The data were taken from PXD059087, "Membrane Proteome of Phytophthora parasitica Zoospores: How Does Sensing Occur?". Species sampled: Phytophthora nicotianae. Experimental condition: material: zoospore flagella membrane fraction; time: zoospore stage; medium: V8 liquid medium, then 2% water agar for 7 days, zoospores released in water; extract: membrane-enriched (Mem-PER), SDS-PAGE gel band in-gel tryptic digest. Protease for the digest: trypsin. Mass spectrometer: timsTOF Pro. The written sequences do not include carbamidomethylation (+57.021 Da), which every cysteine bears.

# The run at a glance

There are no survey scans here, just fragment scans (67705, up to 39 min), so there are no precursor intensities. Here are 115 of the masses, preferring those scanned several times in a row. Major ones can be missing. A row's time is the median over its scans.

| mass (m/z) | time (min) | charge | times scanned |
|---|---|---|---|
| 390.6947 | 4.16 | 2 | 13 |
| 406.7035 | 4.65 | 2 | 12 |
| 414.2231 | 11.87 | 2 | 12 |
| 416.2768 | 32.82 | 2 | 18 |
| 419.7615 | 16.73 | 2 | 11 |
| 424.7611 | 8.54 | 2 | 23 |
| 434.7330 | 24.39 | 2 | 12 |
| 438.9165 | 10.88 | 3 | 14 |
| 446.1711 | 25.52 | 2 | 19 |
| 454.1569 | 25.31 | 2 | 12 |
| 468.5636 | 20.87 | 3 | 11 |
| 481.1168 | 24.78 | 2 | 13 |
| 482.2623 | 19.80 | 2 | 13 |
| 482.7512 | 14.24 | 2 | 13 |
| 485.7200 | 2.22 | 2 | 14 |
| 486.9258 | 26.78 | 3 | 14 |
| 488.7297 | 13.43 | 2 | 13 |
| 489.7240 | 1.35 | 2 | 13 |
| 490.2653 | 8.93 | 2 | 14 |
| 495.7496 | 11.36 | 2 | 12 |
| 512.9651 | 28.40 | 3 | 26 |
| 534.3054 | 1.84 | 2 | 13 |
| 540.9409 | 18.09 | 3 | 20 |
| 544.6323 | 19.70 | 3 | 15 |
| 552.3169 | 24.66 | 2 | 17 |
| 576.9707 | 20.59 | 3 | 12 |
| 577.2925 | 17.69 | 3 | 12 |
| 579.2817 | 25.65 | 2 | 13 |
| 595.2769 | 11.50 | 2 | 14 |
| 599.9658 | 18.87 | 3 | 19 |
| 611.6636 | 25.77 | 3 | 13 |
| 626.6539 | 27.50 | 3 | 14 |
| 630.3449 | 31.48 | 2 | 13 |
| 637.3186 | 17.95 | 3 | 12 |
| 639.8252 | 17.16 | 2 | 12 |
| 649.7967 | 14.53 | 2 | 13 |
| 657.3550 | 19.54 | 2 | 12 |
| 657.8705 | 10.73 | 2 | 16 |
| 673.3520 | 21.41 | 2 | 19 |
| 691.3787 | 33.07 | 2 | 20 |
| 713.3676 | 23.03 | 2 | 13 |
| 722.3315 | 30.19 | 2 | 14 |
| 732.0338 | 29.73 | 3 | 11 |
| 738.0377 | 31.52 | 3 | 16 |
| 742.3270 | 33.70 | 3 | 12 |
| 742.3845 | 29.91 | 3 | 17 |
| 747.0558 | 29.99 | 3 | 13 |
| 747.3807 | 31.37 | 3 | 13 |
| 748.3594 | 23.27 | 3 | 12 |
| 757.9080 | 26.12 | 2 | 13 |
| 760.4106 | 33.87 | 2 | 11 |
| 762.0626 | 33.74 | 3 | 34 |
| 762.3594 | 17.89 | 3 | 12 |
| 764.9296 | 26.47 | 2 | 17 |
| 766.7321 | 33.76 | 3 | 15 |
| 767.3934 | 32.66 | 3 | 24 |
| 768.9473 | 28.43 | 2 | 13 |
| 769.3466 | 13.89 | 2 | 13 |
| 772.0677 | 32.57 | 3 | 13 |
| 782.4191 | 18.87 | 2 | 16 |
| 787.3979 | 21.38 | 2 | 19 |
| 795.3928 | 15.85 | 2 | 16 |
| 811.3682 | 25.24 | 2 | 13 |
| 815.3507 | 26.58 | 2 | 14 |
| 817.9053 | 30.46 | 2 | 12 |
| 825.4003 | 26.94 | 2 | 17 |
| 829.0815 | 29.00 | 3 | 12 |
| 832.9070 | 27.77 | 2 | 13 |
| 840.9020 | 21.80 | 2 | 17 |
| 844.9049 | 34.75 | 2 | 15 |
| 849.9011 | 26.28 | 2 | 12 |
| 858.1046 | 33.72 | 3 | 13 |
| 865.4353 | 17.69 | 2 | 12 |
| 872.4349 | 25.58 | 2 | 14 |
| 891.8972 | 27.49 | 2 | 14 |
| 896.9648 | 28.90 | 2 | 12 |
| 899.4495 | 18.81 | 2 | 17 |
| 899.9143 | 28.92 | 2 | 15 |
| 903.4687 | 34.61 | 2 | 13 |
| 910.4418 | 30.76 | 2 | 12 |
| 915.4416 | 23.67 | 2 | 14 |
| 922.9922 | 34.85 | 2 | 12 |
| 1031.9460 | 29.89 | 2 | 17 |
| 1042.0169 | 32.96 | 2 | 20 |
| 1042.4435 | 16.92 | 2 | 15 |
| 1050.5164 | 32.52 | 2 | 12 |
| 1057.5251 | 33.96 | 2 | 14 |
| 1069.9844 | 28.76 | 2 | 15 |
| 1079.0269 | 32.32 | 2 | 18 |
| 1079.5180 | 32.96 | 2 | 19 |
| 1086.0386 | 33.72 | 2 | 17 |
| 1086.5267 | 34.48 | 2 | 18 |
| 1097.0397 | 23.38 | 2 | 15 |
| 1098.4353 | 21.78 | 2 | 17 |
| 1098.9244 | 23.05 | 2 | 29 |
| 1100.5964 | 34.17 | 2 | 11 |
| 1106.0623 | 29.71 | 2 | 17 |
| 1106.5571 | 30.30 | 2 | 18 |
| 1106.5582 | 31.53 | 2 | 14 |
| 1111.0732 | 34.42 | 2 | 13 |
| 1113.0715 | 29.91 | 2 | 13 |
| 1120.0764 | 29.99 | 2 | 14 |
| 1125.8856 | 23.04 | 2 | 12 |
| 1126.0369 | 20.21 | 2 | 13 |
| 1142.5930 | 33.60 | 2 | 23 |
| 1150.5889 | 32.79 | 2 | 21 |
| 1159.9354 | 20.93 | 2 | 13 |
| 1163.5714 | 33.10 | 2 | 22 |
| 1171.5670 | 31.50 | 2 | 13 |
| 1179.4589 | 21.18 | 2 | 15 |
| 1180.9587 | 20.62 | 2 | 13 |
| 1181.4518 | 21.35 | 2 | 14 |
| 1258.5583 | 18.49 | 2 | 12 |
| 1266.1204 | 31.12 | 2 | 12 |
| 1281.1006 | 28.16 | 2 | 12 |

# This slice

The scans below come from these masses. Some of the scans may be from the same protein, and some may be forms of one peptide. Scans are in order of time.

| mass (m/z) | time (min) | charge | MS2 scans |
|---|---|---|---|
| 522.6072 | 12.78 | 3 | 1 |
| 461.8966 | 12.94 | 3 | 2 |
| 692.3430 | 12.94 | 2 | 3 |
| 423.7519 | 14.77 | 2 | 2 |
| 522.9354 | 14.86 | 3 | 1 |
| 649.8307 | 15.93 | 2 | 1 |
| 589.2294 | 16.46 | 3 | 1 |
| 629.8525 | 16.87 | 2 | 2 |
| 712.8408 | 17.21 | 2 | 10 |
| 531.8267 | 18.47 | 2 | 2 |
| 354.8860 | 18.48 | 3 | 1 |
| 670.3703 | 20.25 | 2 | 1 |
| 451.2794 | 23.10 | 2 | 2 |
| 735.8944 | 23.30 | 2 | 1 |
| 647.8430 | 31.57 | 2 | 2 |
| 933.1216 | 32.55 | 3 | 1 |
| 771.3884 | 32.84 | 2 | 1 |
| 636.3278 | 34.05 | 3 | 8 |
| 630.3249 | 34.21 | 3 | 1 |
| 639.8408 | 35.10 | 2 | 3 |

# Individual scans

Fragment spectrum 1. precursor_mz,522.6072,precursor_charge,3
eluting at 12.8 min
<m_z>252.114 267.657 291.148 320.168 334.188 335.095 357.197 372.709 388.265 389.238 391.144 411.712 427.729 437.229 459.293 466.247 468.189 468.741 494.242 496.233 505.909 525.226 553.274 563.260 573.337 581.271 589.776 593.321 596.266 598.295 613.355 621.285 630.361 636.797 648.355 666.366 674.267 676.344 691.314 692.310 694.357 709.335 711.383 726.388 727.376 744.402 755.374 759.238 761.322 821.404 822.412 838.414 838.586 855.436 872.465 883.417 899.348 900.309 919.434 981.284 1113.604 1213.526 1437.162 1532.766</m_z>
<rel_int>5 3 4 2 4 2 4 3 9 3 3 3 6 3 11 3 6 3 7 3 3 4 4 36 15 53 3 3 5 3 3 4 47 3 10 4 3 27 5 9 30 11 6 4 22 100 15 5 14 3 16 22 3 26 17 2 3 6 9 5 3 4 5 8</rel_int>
Interpretation: GGHELSLQNGNAGAIK
Probability: 99%
Lower-ranked matches: n/a
Protein: superoxide dismutase (L914_01718, W2JQN7)
Peak labels: 252.114 -> b(3), 372.709 -> y(8)^2+, 388.265 -> y(4), 411.712 -> b(8)^2+, 459.293 -> y(5), 466.247 -> a(5), 468.741 -> b(9)^2+, 494.242 -> b(5), 553.274 -> a(6), 563.260 -> b(6)-H2O, 573.337 -> y(6), 581.271 -> b(6), 589.776 -> b(12)^2+, 630.361 -> y(7), 666.366 -> a(7), 676.344 -> b(7)-H2O, 694.357 -> b(7), 726.388 -> y(14)^2+, 727.376 -> y(8)-NH3, 744.402 -> y(8), 822.412 -> b(8), 855.436 -> y(9)-NH3, 872.465 -> y(9), 919.434 -> b(9)-NH3

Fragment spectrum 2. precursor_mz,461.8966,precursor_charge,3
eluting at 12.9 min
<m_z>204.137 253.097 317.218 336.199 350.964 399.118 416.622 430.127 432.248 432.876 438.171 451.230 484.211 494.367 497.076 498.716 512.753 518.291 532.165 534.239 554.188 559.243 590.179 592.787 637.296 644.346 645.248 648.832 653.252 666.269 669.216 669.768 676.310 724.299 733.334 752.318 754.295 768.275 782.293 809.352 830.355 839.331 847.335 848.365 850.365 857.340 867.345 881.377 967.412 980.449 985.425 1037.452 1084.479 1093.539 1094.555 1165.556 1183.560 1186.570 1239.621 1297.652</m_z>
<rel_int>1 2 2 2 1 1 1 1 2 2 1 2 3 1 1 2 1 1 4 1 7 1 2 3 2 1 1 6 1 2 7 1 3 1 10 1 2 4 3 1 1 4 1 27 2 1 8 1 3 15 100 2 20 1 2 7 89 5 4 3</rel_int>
Interpretation: SIVVHDGEDDLGK
Probability: 99%
Lower-ranked matches: n/a
Protein: superoxide dismutase (L914_01718, W2JQN7)
Peak labels: 204.137 -> y(2), 317.218 -> y(3), 432.248 -> y(4), 451.230 -> int(VVHD), 484.211 -> y(9)-H2O^2+, 534.239 -> b(10)^2+, 648.832 -> y(12)^2+, 676.310 -> y(6), 733.334 -> y(7), 830.355 -> y(8)-H2O, 848.365 -> y(8), 967.412 -> y(9)-H2O, 985.425 -> y(9), 1084.479 -> y(10), 1165.556 -> y(11)-H2O, 1183.560 -> y(11)

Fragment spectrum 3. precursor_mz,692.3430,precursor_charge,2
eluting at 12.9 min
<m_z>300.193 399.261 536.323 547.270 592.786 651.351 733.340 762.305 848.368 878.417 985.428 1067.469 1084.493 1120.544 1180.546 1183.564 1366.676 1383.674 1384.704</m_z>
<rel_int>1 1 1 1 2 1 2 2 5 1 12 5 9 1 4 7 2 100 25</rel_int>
Same neutral mass as scan 2, at another charge and at about the same time. Recurring here: that scan's y(7), y(8), y(9), y(10) and y(11).
Interpretation: SIVVHDGEDDLGK
Probability: 99%
Lower-ranked matches: n/a
Protein: superoxide dismutase (L914_01718, W2JQN7)
Peak labels: 300.193 -> b(3), 399.261 -> b(4), 536.323 -> b(5), 547.270 -> y(5), 651.351 -> b(6), 733.340 -> y(7), 848.368 -> y(8), 985.428 -> y(9), 1067.469 -> b(10), 1084.493 -> y(10), 1180.546 -> b(11), 1183.564 -> y(11), 1383.674 -> precursor

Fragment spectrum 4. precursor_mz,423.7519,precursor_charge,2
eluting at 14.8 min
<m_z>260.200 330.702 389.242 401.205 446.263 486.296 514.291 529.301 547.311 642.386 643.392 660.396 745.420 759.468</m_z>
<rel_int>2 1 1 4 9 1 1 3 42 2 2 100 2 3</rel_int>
Interpretation: SVITGELK
Probability: 99%
Lower-ranked matches: n/a
Protein: superoxide dismutase (L914_01718, W2JQN7)
Peak labels: 260.200 -> y(2), 330.702 -> y(6)^2+, 389.242 -> y(3), 401.205 -> int(ITGE), 446.263 -> y(4), 529.301 -> y(5)-H2O, 547.311 -> y(5), 642.386 -> y(6)-H2O, 660.396 -> y(6), 759.468 -> y(7)

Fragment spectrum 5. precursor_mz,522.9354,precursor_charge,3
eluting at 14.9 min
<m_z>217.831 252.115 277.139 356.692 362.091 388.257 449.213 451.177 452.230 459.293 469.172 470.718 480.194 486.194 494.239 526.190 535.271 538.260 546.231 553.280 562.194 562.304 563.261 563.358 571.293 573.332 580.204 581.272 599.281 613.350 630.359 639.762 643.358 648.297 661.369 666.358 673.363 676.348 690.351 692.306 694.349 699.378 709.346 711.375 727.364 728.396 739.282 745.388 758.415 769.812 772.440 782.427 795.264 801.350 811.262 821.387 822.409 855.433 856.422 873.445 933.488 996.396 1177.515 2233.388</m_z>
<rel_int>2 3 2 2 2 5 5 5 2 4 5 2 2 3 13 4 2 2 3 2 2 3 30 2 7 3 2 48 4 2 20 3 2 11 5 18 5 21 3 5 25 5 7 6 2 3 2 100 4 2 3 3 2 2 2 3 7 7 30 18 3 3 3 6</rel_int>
Compared with scan 1, this peptide measures about 0.98 Da heavier. Recurring here: that scan's b(5), b(6), b(7), b(8), y(4), y(5), y(6) and y(7). Shifted by that mass: that scan's y(8) to 745.388, y(9) to 873.445.
Interpretation: GGHELSLQN(deam)GNAGAIK
Probability: 99%
Lower-ranked matches: n/a
Protein: superoxide dismutase (L914_01718, W2JQN7)
Peak labels: 388.257 -> y(4), 459.293 -> y(5), 494.239 -> b(5), 563.261 -> b(6)-H2O, 573.332 -> y(6), 581.272 -> b(6), 630.359 -> y(7), 666.358 -> a(7), 676.348 -> b(7)-H2O, 694.349 -> b(7), 745.388 -> y(8), 822.409 -> b(8), 856.422 -> y(9)-NH3, 873.445 -> y(9)

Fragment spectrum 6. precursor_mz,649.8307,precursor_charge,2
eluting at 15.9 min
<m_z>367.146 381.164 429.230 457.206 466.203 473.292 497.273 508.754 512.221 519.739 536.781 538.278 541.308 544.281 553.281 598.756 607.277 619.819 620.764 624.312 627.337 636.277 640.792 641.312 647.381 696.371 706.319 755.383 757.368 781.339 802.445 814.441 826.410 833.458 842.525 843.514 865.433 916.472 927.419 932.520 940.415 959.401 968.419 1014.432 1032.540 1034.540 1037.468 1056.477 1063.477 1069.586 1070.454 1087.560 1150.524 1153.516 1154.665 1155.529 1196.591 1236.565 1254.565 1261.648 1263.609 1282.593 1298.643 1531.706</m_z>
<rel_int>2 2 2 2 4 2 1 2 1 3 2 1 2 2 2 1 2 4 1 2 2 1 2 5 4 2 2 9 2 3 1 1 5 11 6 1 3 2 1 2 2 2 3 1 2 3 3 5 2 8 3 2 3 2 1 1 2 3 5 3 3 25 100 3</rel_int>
Interpretation: DNHVWAAGSITK
Probability: 70%
Lower-ranked matches: another sequence or form, 30%
Protein: Nicotinate-nucleotide pyrophosphorylase [carboxylating] (L914_15645, W2MNK0), if the peptide is right
Peak labels: 466.203 -> b(4), 641.312 -> precursor-NH3^2+, 647.381 -> y(7), 833.458 -> y(8), 932.520 -> y(9), 1069.586 -> y(10)

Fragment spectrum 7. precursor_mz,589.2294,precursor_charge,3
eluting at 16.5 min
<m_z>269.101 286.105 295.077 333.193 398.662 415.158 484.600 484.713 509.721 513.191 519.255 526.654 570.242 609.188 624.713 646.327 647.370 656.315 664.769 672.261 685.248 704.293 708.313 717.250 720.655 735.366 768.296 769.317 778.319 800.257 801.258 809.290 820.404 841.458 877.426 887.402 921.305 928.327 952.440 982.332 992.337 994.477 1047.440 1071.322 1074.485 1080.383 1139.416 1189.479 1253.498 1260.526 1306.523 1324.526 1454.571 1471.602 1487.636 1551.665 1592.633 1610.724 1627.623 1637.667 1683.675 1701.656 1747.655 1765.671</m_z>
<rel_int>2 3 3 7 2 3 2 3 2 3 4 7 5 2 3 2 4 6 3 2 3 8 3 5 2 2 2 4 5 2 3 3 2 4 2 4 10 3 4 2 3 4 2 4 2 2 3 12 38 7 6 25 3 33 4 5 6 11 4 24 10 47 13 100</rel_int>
Interpretation: unknown

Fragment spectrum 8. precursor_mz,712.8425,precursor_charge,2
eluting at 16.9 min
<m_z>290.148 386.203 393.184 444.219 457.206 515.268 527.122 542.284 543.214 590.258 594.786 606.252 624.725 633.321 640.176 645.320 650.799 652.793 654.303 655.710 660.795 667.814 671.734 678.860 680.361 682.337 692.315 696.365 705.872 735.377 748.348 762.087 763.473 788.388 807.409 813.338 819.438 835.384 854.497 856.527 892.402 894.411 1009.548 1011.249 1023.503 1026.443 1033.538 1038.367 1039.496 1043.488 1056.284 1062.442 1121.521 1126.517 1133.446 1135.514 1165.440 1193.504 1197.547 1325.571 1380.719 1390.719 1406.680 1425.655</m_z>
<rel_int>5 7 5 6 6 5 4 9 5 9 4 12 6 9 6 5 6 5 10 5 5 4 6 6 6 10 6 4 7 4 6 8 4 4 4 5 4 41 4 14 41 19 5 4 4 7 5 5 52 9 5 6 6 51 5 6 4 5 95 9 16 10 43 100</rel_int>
Interpretation: VQASFGSDESIER
Probability: 99%
Lower-ranked matches: n/a
Protein: UBX domain-containing protein (L914_06548, W2NKN1)
Peak labels: 386.203 -> b(4), 515.268 -> b(5)-H2O, 590.258 -> y(11)-H2O^2+, 633.321 -> y(5), 654.303 -> y(12)-H2O^2+, 748.348 -> y(6), 835.384 -> y(7), 892.402 -> y(8), 1121.521 -> b(11), 1126.517 -> y(10), 1197.547 -> y(11), 1325.571 -> y(12)

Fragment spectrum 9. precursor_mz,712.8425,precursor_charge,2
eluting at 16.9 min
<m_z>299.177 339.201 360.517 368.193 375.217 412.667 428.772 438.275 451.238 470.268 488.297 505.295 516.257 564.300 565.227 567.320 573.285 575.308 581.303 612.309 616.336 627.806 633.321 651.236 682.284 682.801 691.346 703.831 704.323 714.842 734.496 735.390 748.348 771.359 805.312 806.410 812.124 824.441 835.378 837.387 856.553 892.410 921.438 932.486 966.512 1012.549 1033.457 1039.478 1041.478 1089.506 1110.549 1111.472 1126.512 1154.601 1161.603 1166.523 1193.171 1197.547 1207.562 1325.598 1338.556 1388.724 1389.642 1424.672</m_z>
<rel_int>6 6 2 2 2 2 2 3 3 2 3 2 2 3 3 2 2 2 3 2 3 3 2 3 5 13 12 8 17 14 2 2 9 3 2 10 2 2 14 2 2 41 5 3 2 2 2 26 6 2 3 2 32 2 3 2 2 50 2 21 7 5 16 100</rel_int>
The same precursor as scan 8 and at about the same time. Recurring here: that scan's y(5), y(6), y(7), y(8), y(10), y(11) and y(12).
Interpretation: VQASFGSDESIER
Probability: 99%
Lower-ranked matches: n/a
Protein: UBX domain-containing protein (L914_06548, W2NKN1)
Peak labels: 299.177 -> b(3), 368.193 -> b(4)-H2O, 516.257 -> b(5)-NH3, 633.321 -> y(5), 703.831 -> precursor-H2O^2+, 704.323 -> precursor-NH3^2+, 748.348 -> y(6), 835.378 -> y(7), 892.410 -> y(8), 1039.478 -> y(9), 1126.512 -> y(10), 1197.547 -> y(11), 1325.598 -> y(12), 1424.672 -> precursor

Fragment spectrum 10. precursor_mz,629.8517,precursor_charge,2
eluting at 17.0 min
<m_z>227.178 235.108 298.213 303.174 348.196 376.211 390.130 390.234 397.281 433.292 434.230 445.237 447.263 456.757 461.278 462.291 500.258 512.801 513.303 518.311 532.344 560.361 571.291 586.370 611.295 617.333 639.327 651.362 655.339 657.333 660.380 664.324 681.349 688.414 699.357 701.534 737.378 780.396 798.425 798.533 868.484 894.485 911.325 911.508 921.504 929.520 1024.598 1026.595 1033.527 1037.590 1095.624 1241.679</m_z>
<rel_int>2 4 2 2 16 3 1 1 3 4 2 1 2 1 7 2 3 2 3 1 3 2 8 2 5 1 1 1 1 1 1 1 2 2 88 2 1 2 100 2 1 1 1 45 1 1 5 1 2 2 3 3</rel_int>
Interpretation: YALLVAGASTHR
Probability: 99%
Lower-ranked matches: n/a
Protein: Nicotinate-nucleotide pyrophosphorylase [carboxylating] (L914_15645, W2MNK0)
Peak labels: 227.178 -> int(LL), 235.108 -> b(2), 298.213 -> int(ALL), 348.196 -> b(3), 397.281 -> int(ALLV), 461.278 -> b(4), 500.258 -> y(4), 512.801 -> y(10)^2+, 571.291 -> y(5), 611.295 -> y(6)-NH3, 681.349 -> y(7)-H2O, 688.414 -> b(7), 699.357 -> y(7), 798.425 -> y(8), 894.485 -> y(9)-NH3, 911.508 -> y(9), 929.520 -> b(10)-H2O, 1024.598 -> y(10), 1095.624 -> y(11)

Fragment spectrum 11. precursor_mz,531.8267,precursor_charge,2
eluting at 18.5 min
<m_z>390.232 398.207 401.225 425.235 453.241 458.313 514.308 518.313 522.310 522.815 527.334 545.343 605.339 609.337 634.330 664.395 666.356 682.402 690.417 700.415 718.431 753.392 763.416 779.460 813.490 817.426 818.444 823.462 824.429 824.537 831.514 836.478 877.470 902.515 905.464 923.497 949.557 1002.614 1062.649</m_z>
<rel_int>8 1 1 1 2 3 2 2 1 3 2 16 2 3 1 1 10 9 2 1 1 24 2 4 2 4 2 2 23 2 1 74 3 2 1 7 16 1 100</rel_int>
Interpretation: LIGPHSIIGR
Probability: 99%
Lower-ranked matches: n/a
Protein: superoxide dismutase (L914_01718, W2JQN7)
Peak labels: 390.232 -> y(7)^2+, 458.313 -> y(4), 518.313 -> b(5), 522.815 -> precursor-H2O^2+, 527.334 -> y(5)-H2O, 545.343 -> y(5), 605.339 -> b(6), 664.395 -> y(6)-H2O, 682.402 -> y(6), 700.415 -> b(7)-H2O, 718.431 -> b(7), 779.460 -> y(7), 813.490 -> b(8)-H2O, 831.514 -> b(8), 836.478 -> y(8), 949.557 -> y(9), 1062.649 -> precursor

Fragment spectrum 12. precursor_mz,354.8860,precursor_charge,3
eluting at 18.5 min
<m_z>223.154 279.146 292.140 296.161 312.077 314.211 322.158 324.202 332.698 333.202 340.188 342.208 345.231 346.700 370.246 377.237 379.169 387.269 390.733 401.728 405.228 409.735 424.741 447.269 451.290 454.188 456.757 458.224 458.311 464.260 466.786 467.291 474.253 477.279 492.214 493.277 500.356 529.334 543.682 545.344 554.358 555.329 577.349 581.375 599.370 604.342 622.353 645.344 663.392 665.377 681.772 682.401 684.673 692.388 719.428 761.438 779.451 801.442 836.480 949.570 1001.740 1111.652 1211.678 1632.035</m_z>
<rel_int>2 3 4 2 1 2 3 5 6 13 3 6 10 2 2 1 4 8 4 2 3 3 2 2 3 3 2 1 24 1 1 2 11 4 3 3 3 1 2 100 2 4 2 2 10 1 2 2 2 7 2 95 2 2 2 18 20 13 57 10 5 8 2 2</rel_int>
Same neutral mass as scan 11, at another charge and at about the same time. Recurring here: that scan's y(4), y(5), y(6), y(7), y(8) and y(9).
Interpretation: LIGPHSIIGR
Probability: 99%
Lower-ranked matches: n/a
Protein: superoxide dismutase (L914_01718, W2JQN7)
Peak labels: 292.140 -> int(GPH), 314.211 -> int(SII), 332.698 -> y(6)-H2O^2+, 345.231 -> y(3), 405.228 -> int(IGPH), 409.735 -> y(8)-H2O^2+, 458.311 -> y(4), 545.344 -> y(5), 665.377 -> y(6)-NH3, 682.401 -> y(6), 761.438 -> y(7)-H2O, 779.451 -> y(7), 836.480 -> y(8), 949.570 -> y(9)

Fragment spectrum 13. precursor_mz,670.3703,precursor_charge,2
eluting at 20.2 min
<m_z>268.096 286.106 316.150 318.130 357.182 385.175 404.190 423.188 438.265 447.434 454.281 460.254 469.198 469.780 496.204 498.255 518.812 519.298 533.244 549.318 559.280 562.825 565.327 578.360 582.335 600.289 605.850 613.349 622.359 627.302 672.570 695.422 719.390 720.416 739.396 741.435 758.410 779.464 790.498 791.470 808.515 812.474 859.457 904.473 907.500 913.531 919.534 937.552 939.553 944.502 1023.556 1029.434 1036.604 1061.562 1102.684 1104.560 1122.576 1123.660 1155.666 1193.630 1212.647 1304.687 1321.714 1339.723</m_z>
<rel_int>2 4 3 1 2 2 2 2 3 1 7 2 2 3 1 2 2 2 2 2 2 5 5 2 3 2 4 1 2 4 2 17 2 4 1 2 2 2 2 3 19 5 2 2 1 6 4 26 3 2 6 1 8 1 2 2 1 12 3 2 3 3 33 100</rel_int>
Interpretation: ESSVELLQHVAK
Probability: 99%
Lower-ranked matches: n/a
Protein: Vacuolar protein sorting-associated protein 51 homolog (AM587_10017486, A0A0W8C901)
Peak labels: 286.106 -> b(3)-H2O, 316.150 -> int(SVE), 385.175 -> b(4)-H2O, 454.281 -> y(4), 518.812 -> y(9)^2+, 582.335 -> y(5), 605.850 -> y(11)^2+, 627.302 -> b(6)-H2O, 695.422 -> y(6), 758.410 -> b(7), 791.470 -> y(7)-NH3, 808.515 -> y(7), 919.534 -> y(8)-H2O, 937.552 -> y(8), 1036.604 -> y(9), 1104.560 -> b(10)-H2O, 1122.576 -> b(10), 1123.660 -> y(10), 1193.630 -> b(11), 1339.723 -> precursor

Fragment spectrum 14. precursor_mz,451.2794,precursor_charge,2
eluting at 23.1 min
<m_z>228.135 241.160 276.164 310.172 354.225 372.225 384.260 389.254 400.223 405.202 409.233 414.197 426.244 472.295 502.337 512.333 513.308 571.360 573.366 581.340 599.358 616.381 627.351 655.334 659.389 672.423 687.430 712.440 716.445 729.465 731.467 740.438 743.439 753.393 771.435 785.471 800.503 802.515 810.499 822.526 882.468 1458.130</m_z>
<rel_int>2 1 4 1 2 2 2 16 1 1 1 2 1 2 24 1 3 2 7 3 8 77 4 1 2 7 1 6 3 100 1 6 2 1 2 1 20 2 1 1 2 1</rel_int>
Interpretation: TALNILTR
Probability: 99%
Lower-ranked matches: n/a
Protein: Nicotinate-nucleotide pyrophosphorylase [carboxylating] (L914_15645, W2MNK0)
Peak labels: 228.135 -> int(LN), 276.164 -> y(2), 372.225 -> y(3)-NH3, 389.254 -> y(3), 400.223 -> b(4), 502.337 -> y(4), 513.308 -> b(5), 599.358 -> y(5)-NH3, 616.381 -> y(5), 712.440 -> y(6)-NH3, 729.465 -> y(6), 800.503 -> y(7)

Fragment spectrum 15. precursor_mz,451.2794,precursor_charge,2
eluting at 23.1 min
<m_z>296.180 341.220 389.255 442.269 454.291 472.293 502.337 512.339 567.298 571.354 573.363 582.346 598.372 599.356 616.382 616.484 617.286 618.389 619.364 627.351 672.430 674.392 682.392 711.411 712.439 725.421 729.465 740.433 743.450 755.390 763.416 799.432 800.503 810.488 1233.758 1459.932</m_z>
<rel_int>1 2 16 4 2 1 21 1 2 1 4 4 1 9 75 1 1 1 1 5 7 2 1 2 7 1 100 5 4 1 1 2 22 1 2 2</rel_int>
Same precursor as scan 14 and at about the same time. Shared peaks include that scan's y(3), y(4), y(5), y(6) and y(7).
Interpretation: TALNILTR
Probability: 99%
Lower-ranked matches: n/a
Protein: Nicotinate-nucleotide pyrophosphorylase [carboxylating] (L914_15645, W2MNK0)
Peak labels: 341.220 -> int(LNI), 389.255 -> y(3), 442.269 -> precursor-H2O^2+, 502.337 -> y(4), 598.372 -> y(5)-H2O, 599.356 -> y(5)-NH3, 616.382 -> y(5), 712.439 -> y(6)-NH3, 729.465 -> y(6), 800.503 -> y(7)

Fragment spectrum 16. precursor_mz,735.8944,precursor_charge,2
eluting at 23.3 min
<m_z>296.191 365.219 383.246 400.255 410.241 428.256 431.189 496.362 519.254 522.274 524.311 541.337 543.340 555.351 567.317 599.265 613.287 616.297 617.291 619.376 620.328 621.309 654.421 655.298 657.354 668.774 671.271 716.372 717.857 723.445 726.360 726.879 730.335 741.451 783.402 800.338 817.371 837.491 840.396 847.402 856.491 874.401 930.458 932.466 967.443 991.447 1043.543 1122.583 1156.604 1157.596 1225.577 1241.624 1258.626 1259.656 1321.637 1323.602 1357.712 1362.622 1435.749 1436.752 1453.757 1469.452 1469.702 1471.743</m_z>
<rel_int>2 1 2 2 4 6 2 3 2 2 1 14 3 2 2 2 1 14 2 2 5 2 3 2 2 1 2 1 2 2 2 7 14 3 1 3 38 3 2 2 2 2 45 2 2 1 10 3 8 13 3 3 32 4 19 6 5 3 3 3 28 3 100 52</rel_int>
Interpretation: IVTNILSNPENEK
Probability: 99%
Lower-ranked matches: n/a
Protein: UBX domain-containing protein (L914_06548, W2NKN1)
Peak labels: 400.255 -> a(4), 410.241 -> b(4)-H2O, 428.256 -> b(4), 522.274 -> y(9)^2+, 524.311 -> b(5)-NH3, 541.337 -> b(5), 599.265 -> y(5)-NH3, 616.297 -> y(5), 621.309 -> y(11)-NH3^2+, 654.421 -> b(6), 723.445 -> b(7)-H2O, 730.335 -> y(6), 741.451 -> b(7), 800.338 -> y(7)-NH3, 817.371 -> y(7), 837.491 -> b(8)-H2O, 930.458 -> y(8), 1043.543 -> y(9), 1157.596 -> y(10), 1258.626 -> y(11), 1357.712 -> y(12)

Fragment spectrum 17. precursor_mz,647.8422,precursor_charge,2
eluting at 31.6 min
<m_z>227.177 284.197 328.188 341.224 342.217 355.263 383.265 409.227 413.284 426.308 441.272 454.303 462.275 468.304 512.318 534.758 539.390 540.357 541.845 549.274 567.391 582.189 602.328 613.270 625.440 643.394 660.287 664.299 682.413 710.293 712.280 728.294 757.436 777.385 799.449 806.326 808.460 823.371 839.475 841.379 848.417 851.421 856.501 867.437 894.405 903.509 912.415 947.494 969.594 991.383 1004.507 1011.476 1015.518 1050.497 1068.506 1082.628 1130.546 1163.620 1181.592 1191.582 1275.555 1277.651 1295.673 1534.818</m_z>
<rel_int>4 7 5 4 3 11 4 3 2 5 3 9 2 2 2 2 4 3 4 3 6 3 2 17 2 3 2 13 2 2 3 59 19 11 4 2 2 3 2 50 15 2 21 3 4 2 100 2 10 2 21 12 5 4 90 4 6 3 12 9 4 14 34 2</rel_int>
Interpretation: LLGVAIN(deam)GM(ox)FDK
Probability: 99%
Lower-ranked matches: n/a
Protein: Isoamyl acetate-hydrolyzing esterase 1 (AM587_10002105, A0A0W8DC14)
Peak labels: 227.177 -> b(2), 284.197 -> b(3), 383.265 -> b(4), 426.308 -> a(5), 454.303 -> b(5), 534.758 -> y(10)^2+, 539.390 -> a(6), 567.391 -> b(6), 613.270 -> y(5), 664.299 -> y(6)-CH4SO, 682.413 -> b(7), 710.293 -> y(6)-H2O, 728.294 -> y(6), 777.385 -> y(7)-CH4SO, 823.371 -> y(7)-H2O, 841.379 -> y(7), 848.417 -> y(8)-CH4SO, 894.405 -> y(8)-H2O, 912.415 -> y(8), 1004.507 -> y(10)-CH4SO, 1011.476 -> y(9), 1015.518 -> b(10)-H2O, 1050.497 -> y(10)-H2O, 1068.506 -> y(10), 1130.546 -> b(11)-H2O, 1181.592 -> y(11)

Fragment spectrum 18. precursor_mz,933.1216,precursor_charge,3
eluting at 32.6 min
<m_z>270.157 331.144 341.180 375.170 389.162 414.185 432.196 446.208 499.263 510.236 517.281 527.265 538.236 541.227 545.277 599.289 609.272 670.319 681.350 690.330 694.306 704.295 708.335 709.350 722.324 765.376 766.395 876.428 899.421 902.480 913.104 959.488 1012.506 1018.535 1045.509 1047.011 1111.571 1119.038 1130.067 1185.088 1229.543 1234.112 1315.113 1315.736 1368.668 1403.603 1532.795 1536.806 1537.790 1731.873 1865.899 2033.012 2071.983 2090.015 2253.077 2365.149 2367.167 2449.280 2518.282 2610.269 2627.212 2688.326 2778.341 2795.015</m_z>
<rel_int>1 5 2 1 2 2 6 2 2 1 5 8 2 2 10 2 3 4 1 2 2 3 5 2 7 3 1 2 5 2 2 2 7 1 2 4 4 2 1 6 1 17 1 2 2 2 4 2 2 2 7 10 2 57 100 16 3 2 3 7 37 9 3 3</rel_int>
Interpretation: AVCTLYGDDATVYGSLVITQAHEDAK
Probability: 99%
Lower-ranked matches: n/a
Protein: superoxide dismutase (L914_01718, W2JQN7)
Peak labels: 331.144 -> b(3), 375.170 -> int(CTL), 414.185 -> b(4)-H2O, 432.196 -> b(4), 517.281 -> a(5), 527.265 -> b(5)-H2O, 538.236 -> int(CTLY), 545.277 -> b(5), 599.289 -> y(5), 670.319 -> y(6), 690.330 -> b(6)-H2O, 708.335 -> b(6), 766.395 -> y(14)^2+, 899.421 -> y(8), 959.488 -> y(18)^2+, 1012.506 -> y(9), 1045.509 -> y(20)^2+, 1111.571 -> y(10), 1234.112 -> y(23)^2+, 1731.873 -> y(16), 2033.012 -> y(19), 2071.983 -> y(20)-H2O, 2090.015 -> y(20), 2253.077 -> y(21), 2627.212 -> y(24)

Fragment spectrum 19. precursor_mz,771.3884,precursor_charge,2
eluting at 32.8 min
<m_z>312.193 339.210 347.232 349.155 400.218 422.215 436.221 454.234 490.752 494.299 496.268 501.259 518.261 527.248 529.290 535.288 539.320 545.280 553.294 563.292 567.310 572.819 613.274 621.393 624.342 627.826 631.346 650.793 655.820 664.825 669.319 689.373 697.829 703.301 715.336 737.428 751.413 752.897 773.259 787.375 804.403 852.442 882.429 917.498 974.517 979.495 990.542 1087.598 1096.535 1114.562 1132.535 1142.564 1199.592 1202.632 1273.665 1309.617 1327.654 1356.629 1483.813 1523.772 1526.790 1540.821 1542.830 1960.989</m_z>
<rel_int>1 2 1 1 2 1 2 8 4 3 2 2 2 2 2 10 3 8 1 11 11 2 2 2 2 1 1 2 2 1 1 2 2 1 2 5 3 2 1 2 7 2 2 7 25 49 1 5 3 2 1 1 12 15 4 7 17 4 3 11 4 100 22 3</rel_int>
Interpretation: LTQGYPCLDFSLK
Probability: 99%
Lower-ranked matches: n/a
Protein: Nicotinate-nucleotide pyrophosphorylase [carboxylating] (L914_15645, W2MNK0)
Peak labels: 347.232 -> y(3), 349.155 -> int(QGY), 400.218 -> b(4), 494.299 -> y(4), 535.288 -> a(5), 545.280 -> b(5)-H2O, 563.292 -> b(5), 655.820 -> y(11)-NH3^2+, 882.429 -> y(7), 979.495 -> y(8), 1142.564 -> y(9), 1199.592 -> y(10), 1309.617 -> y(11)-H2O, 1327.654 -> y(11)
Probable co-eluting peptide: GPLADIGIDSENLVK (2+, m/z 770.92): 454.234 -> b(5), 624.342 -> b(7), 737.428 -> b(8), 917.498 -> y(8), 974.517 -> y(9), 1202.632 -> y(11), 1273.665 -> y(12), 1483.813 -> y(14)

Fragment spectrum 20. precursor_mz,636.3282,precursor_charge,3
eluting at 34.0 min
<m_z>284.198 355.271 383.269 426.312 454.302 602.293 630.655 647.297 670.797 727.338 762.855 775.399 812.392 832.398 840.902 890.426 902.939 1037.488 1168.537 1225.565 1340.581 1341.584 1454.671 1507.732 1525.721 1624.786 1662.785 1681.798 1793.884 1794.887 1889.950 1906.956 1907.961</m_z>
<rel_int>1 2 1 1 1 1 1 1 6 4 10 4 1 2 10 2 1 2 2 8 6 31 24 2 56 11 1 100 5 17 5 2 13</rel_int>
Against scan 17, the neutral mass is about 612.29 Da heavier. The peaks in common include scan 17's b(3), b(4) and b(5). Shifted by that mass, divided by the ion's charge: scan 17's y(5) to 1225.565 (y(10) here), y(6) to 1340.581 (y(11) here), y(10)^2+ to 840.902 (y(15)^2+ here), y(11) to 1793.884 (y(16) here).
Interpretation: LLGVAIN(deam)GMFDKEDLDR
Probability: 99%
Lower-ranked matches: n/a
Protein: Isoamyl acetate-hydrolyzing esterase 1 (AM587_10002105, A0A0W8DC14)
Peak labels: 284.198 -> b(3), 355.271 -> a(4), 383.269 -> b(4), 426.312 -> a(5), 454.302 -> b(5), 630.655 -> precursor-NH3^3+, 647.297 -> y(5), 670.797 -> y(11)^2+, 727.338 -> y(12)^2+, 762.855 -> y(13)^2+, 775.399 -> y(6), 812.392 -> y(14)^2+, 840.902 -> y(15)^2+, 890.426 -> y(7), 1037.488 -> y(8), 1168.537 -> y(9), 1225.565 -> y(10), 1340.581 -> y(11), 1662.785 -> y(15)-H2O, 1793.884 -> y(16), 1906.956 -> precursor

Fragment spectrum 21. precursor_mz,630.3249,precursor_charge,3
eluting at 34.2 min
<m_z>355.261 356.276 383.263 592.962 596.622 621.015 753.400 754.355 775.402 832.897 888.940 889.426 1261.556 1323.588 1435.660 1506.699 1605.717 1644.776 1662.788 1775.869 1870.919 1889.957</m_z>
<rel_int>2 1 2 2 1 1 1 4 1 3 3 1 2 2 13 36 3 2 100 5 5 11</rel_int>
Interpretation: LLGVAIN(-nh3)GMFDKEDLDR
Probability: 35%
Lower-ranked matches: another sequence or form, 65%
Protein: Isoamyl acetate-hydrolyzing esterase 1 (AM587_10002105, A0A0W8DC14), if the peptide is right
Peak labels: 383.263 -> b(4), 775.402 -> y(6), 1435.660 -> y(12), 1506.699 -> y(13), 1644.776 -> y(15)-H2O, 1662.788 -> y(15), 1775.869 -> y(16)

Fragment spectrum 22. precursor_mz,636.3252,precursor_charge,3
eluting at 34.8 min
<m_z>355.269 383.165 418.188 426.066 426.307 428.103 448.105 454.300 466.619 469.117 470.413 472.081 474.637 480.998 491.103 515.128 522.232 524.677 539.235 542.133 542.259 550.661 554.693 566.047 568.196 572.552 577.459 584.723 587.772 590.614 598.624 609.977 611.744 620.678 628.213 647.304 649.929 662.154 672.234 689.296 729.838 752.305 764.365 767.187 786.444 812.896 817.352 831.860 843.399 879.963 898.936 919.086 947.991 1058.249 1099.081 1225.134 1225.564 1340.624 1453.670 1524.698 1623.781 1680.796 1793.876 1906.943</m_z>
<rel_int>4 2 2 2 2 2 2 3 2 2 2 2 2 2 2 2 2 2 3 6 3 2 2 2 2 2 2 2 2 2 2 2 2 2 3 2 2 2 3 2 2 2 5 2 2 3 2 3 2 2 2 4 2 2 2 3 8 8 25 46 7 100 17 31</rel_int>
Interpretation: no confident match

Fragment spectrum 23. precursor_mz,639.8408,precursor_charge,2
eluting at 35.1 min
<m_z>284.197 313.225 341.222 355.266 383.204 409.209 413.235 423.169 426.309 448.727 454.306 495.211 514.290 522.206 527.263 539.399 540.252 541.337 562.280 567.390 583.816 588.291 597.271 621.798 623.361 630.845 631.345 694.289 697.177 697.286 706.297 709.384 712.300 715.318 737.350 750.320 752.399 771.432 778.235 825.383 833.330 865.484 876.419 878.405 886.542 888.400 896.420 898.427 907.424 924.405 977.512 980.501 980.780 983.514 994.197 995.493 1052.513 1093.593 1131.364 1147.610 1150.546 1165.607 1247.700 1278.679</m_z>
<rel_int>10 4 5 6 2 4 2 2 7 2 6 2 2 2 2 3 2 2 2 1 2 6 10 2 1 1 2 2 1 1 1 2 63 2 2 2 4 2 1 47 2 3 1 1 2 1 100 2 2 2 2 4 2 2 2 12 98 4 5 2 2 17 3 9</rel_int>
Against scan 17, the neutral mass is about 16.00 Da lighter. The peaks in common include that scan's b(3), b(5) and b(6). Shifted by that mass: that scan's y(5) to 597.271, y(6) to 712.300, y(7) to 825.383, y(8) to 896.420, y(9) to 995.493.
Interpretation: LLGVAIN(deam)GMFDK
Probability: 99%
Lower-ranked matches: n/a
Protein: Isoamyl acetate-hydrolyzing esterase 1 (AM587_10002105, A0A0W8DC14)
Peak labels: 284.197 -> b(3), 341.222 -> int(LGVA), 409.209 -> y(3), 426.309 -> a(5), 454.306 -> b(5), 540.252 -> y(4), 567.390 -> b(6), 597.271 -> y(5), 630.845 -> precursor-H2O^2+, 694.289 -> y(6)-H2O, 712.300 -> y(6), 825.383 -> y(7), 878.405 -> y(8)-H2O, 896.420 -> y(8), 995.493 -> y(9), 1052.513 -> y(10), 1165.607 -> y(11), 1278.679 -> precursor

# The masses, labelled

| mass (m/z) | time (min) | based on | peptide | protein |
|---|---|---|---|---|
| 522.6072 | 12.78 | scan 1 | GGHELSLQNGNAGAIK | superoxide dismutase (W2JQN7) |
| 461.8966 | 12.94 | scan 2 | SIVVHDGEDDLGK | superoxide dismutase (W2JQN7) |
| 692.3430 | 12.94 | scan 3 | SIVVHDGEDDLGK | superoxide dismutase (W2JQN7) |
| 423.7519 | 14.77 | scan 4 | SVITGELK | superoxide dismutase (W2JQN7) |
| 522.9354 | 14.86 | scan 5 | GGHELSLQN(deam)GNAGAIK | superoxide dismutase (W2JQN7) |
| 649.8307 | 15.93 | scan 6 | DNHVWAAGSITK (uncertain) | Nicotinate-nucleotide pyrophosphorylase [carboxylating] (W2MNK0), if the peptide is right |
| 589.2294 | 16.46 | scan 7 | unlabelled | - |
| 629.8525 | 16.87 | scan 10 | YALLVAGASTHR | Nicotinate-nucleotide pyrophosphorylase [carboxylating] (W2MNK0) |
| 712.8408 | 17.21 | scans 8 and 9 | VQASFGSDESIER | UBX domain-containing protein (W2NKN1) |
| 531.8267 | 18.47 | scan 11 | LIGPHSIIGR | superoxide dismutase (W2JQN7) |
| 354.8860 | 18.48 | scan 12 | LIGPHSIIGR | superoxide dismutase (W2JQN7) |
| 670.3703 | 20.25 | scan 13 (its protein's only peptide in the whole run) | ESSVELLQHVAK | Vacuolar protein sorting-associated protein 51 homolog (A0A0W8C901) (rests on one peptide) |
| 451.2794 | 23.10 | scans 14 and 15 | TALNILTR | Nicotinate-nucleotide pyrophosphorylase [carboxylating] (W2MNK0) |
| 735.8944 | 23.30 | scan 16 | IVTNILSNPENEK | UBX domain-containing protein (W2NKN1) |
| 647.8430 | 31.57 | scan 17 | LLGVAIN(deam)GM(ox)FDK | Isoamyl acetate-hydrolyzing esterase 1 (A0A0W8DC14) |
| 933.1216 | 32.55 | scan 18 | AVCTLYGDDATVYGSLVITQAHEDAK | superoxide dismutase (W2JQN7) |
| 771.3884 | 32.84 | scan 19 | LTQGYPCLDFSLK | Nicotinate-nucleotide pyrophosphorylase [carboxylating] (W2MNK0) |
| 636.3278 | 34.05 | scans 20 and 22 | LLGVAIN(deam)GMFDKEDLDR | Isoamyl acetate-hydrolyzing esterase 1 (A0A0W8DC14) |
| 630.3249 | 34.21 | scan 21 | LLGVAIN(-nh3)GMFDKEDLDR (only a guess) | Isoamyl acetate-hydrolyzing esterase 1 (A0A0W8DC14), if the peptide is right |
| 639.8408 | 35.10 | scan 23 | LLGVAIN(deam)GMFDK | Isoamyl acetate-hydrolyzing esterase 1 (A0A0W8DC14) |

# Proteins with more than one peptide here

- Scans 1, 2, 3, 4, 5, 11, 12 and 18: 5 peptides of superoxide dismutase (L914_01718, W2JQN7). These scans cover residues 4-37 and 108-146 of its 155 residues.
- Scans 8, 9 and 16: 2 peptides of UBX domain-containing protein (L914_06548, W2NKN1). These scans cover residues 93-105 and 263-275 of its 625 residues.
- Scans 10, 14, 15 and 19: 3 peptides of Nicotinate-nucleotide pyrophosphorylase [carboxylating] (L914_15645, W2MNK0). These scans cover residues 110-117, 157-168 and 279-291 of its 301 residues. Scan 6 may belong here too.
- Scans 17, 20 and 23: 2 peptides of Isoamyl acetate-hydrolyzing esterase 1 (AM587_10002105, A0A0W8DC14). These scans cover residues 240-256 of its 282 residues. Scan 21 may belong here too.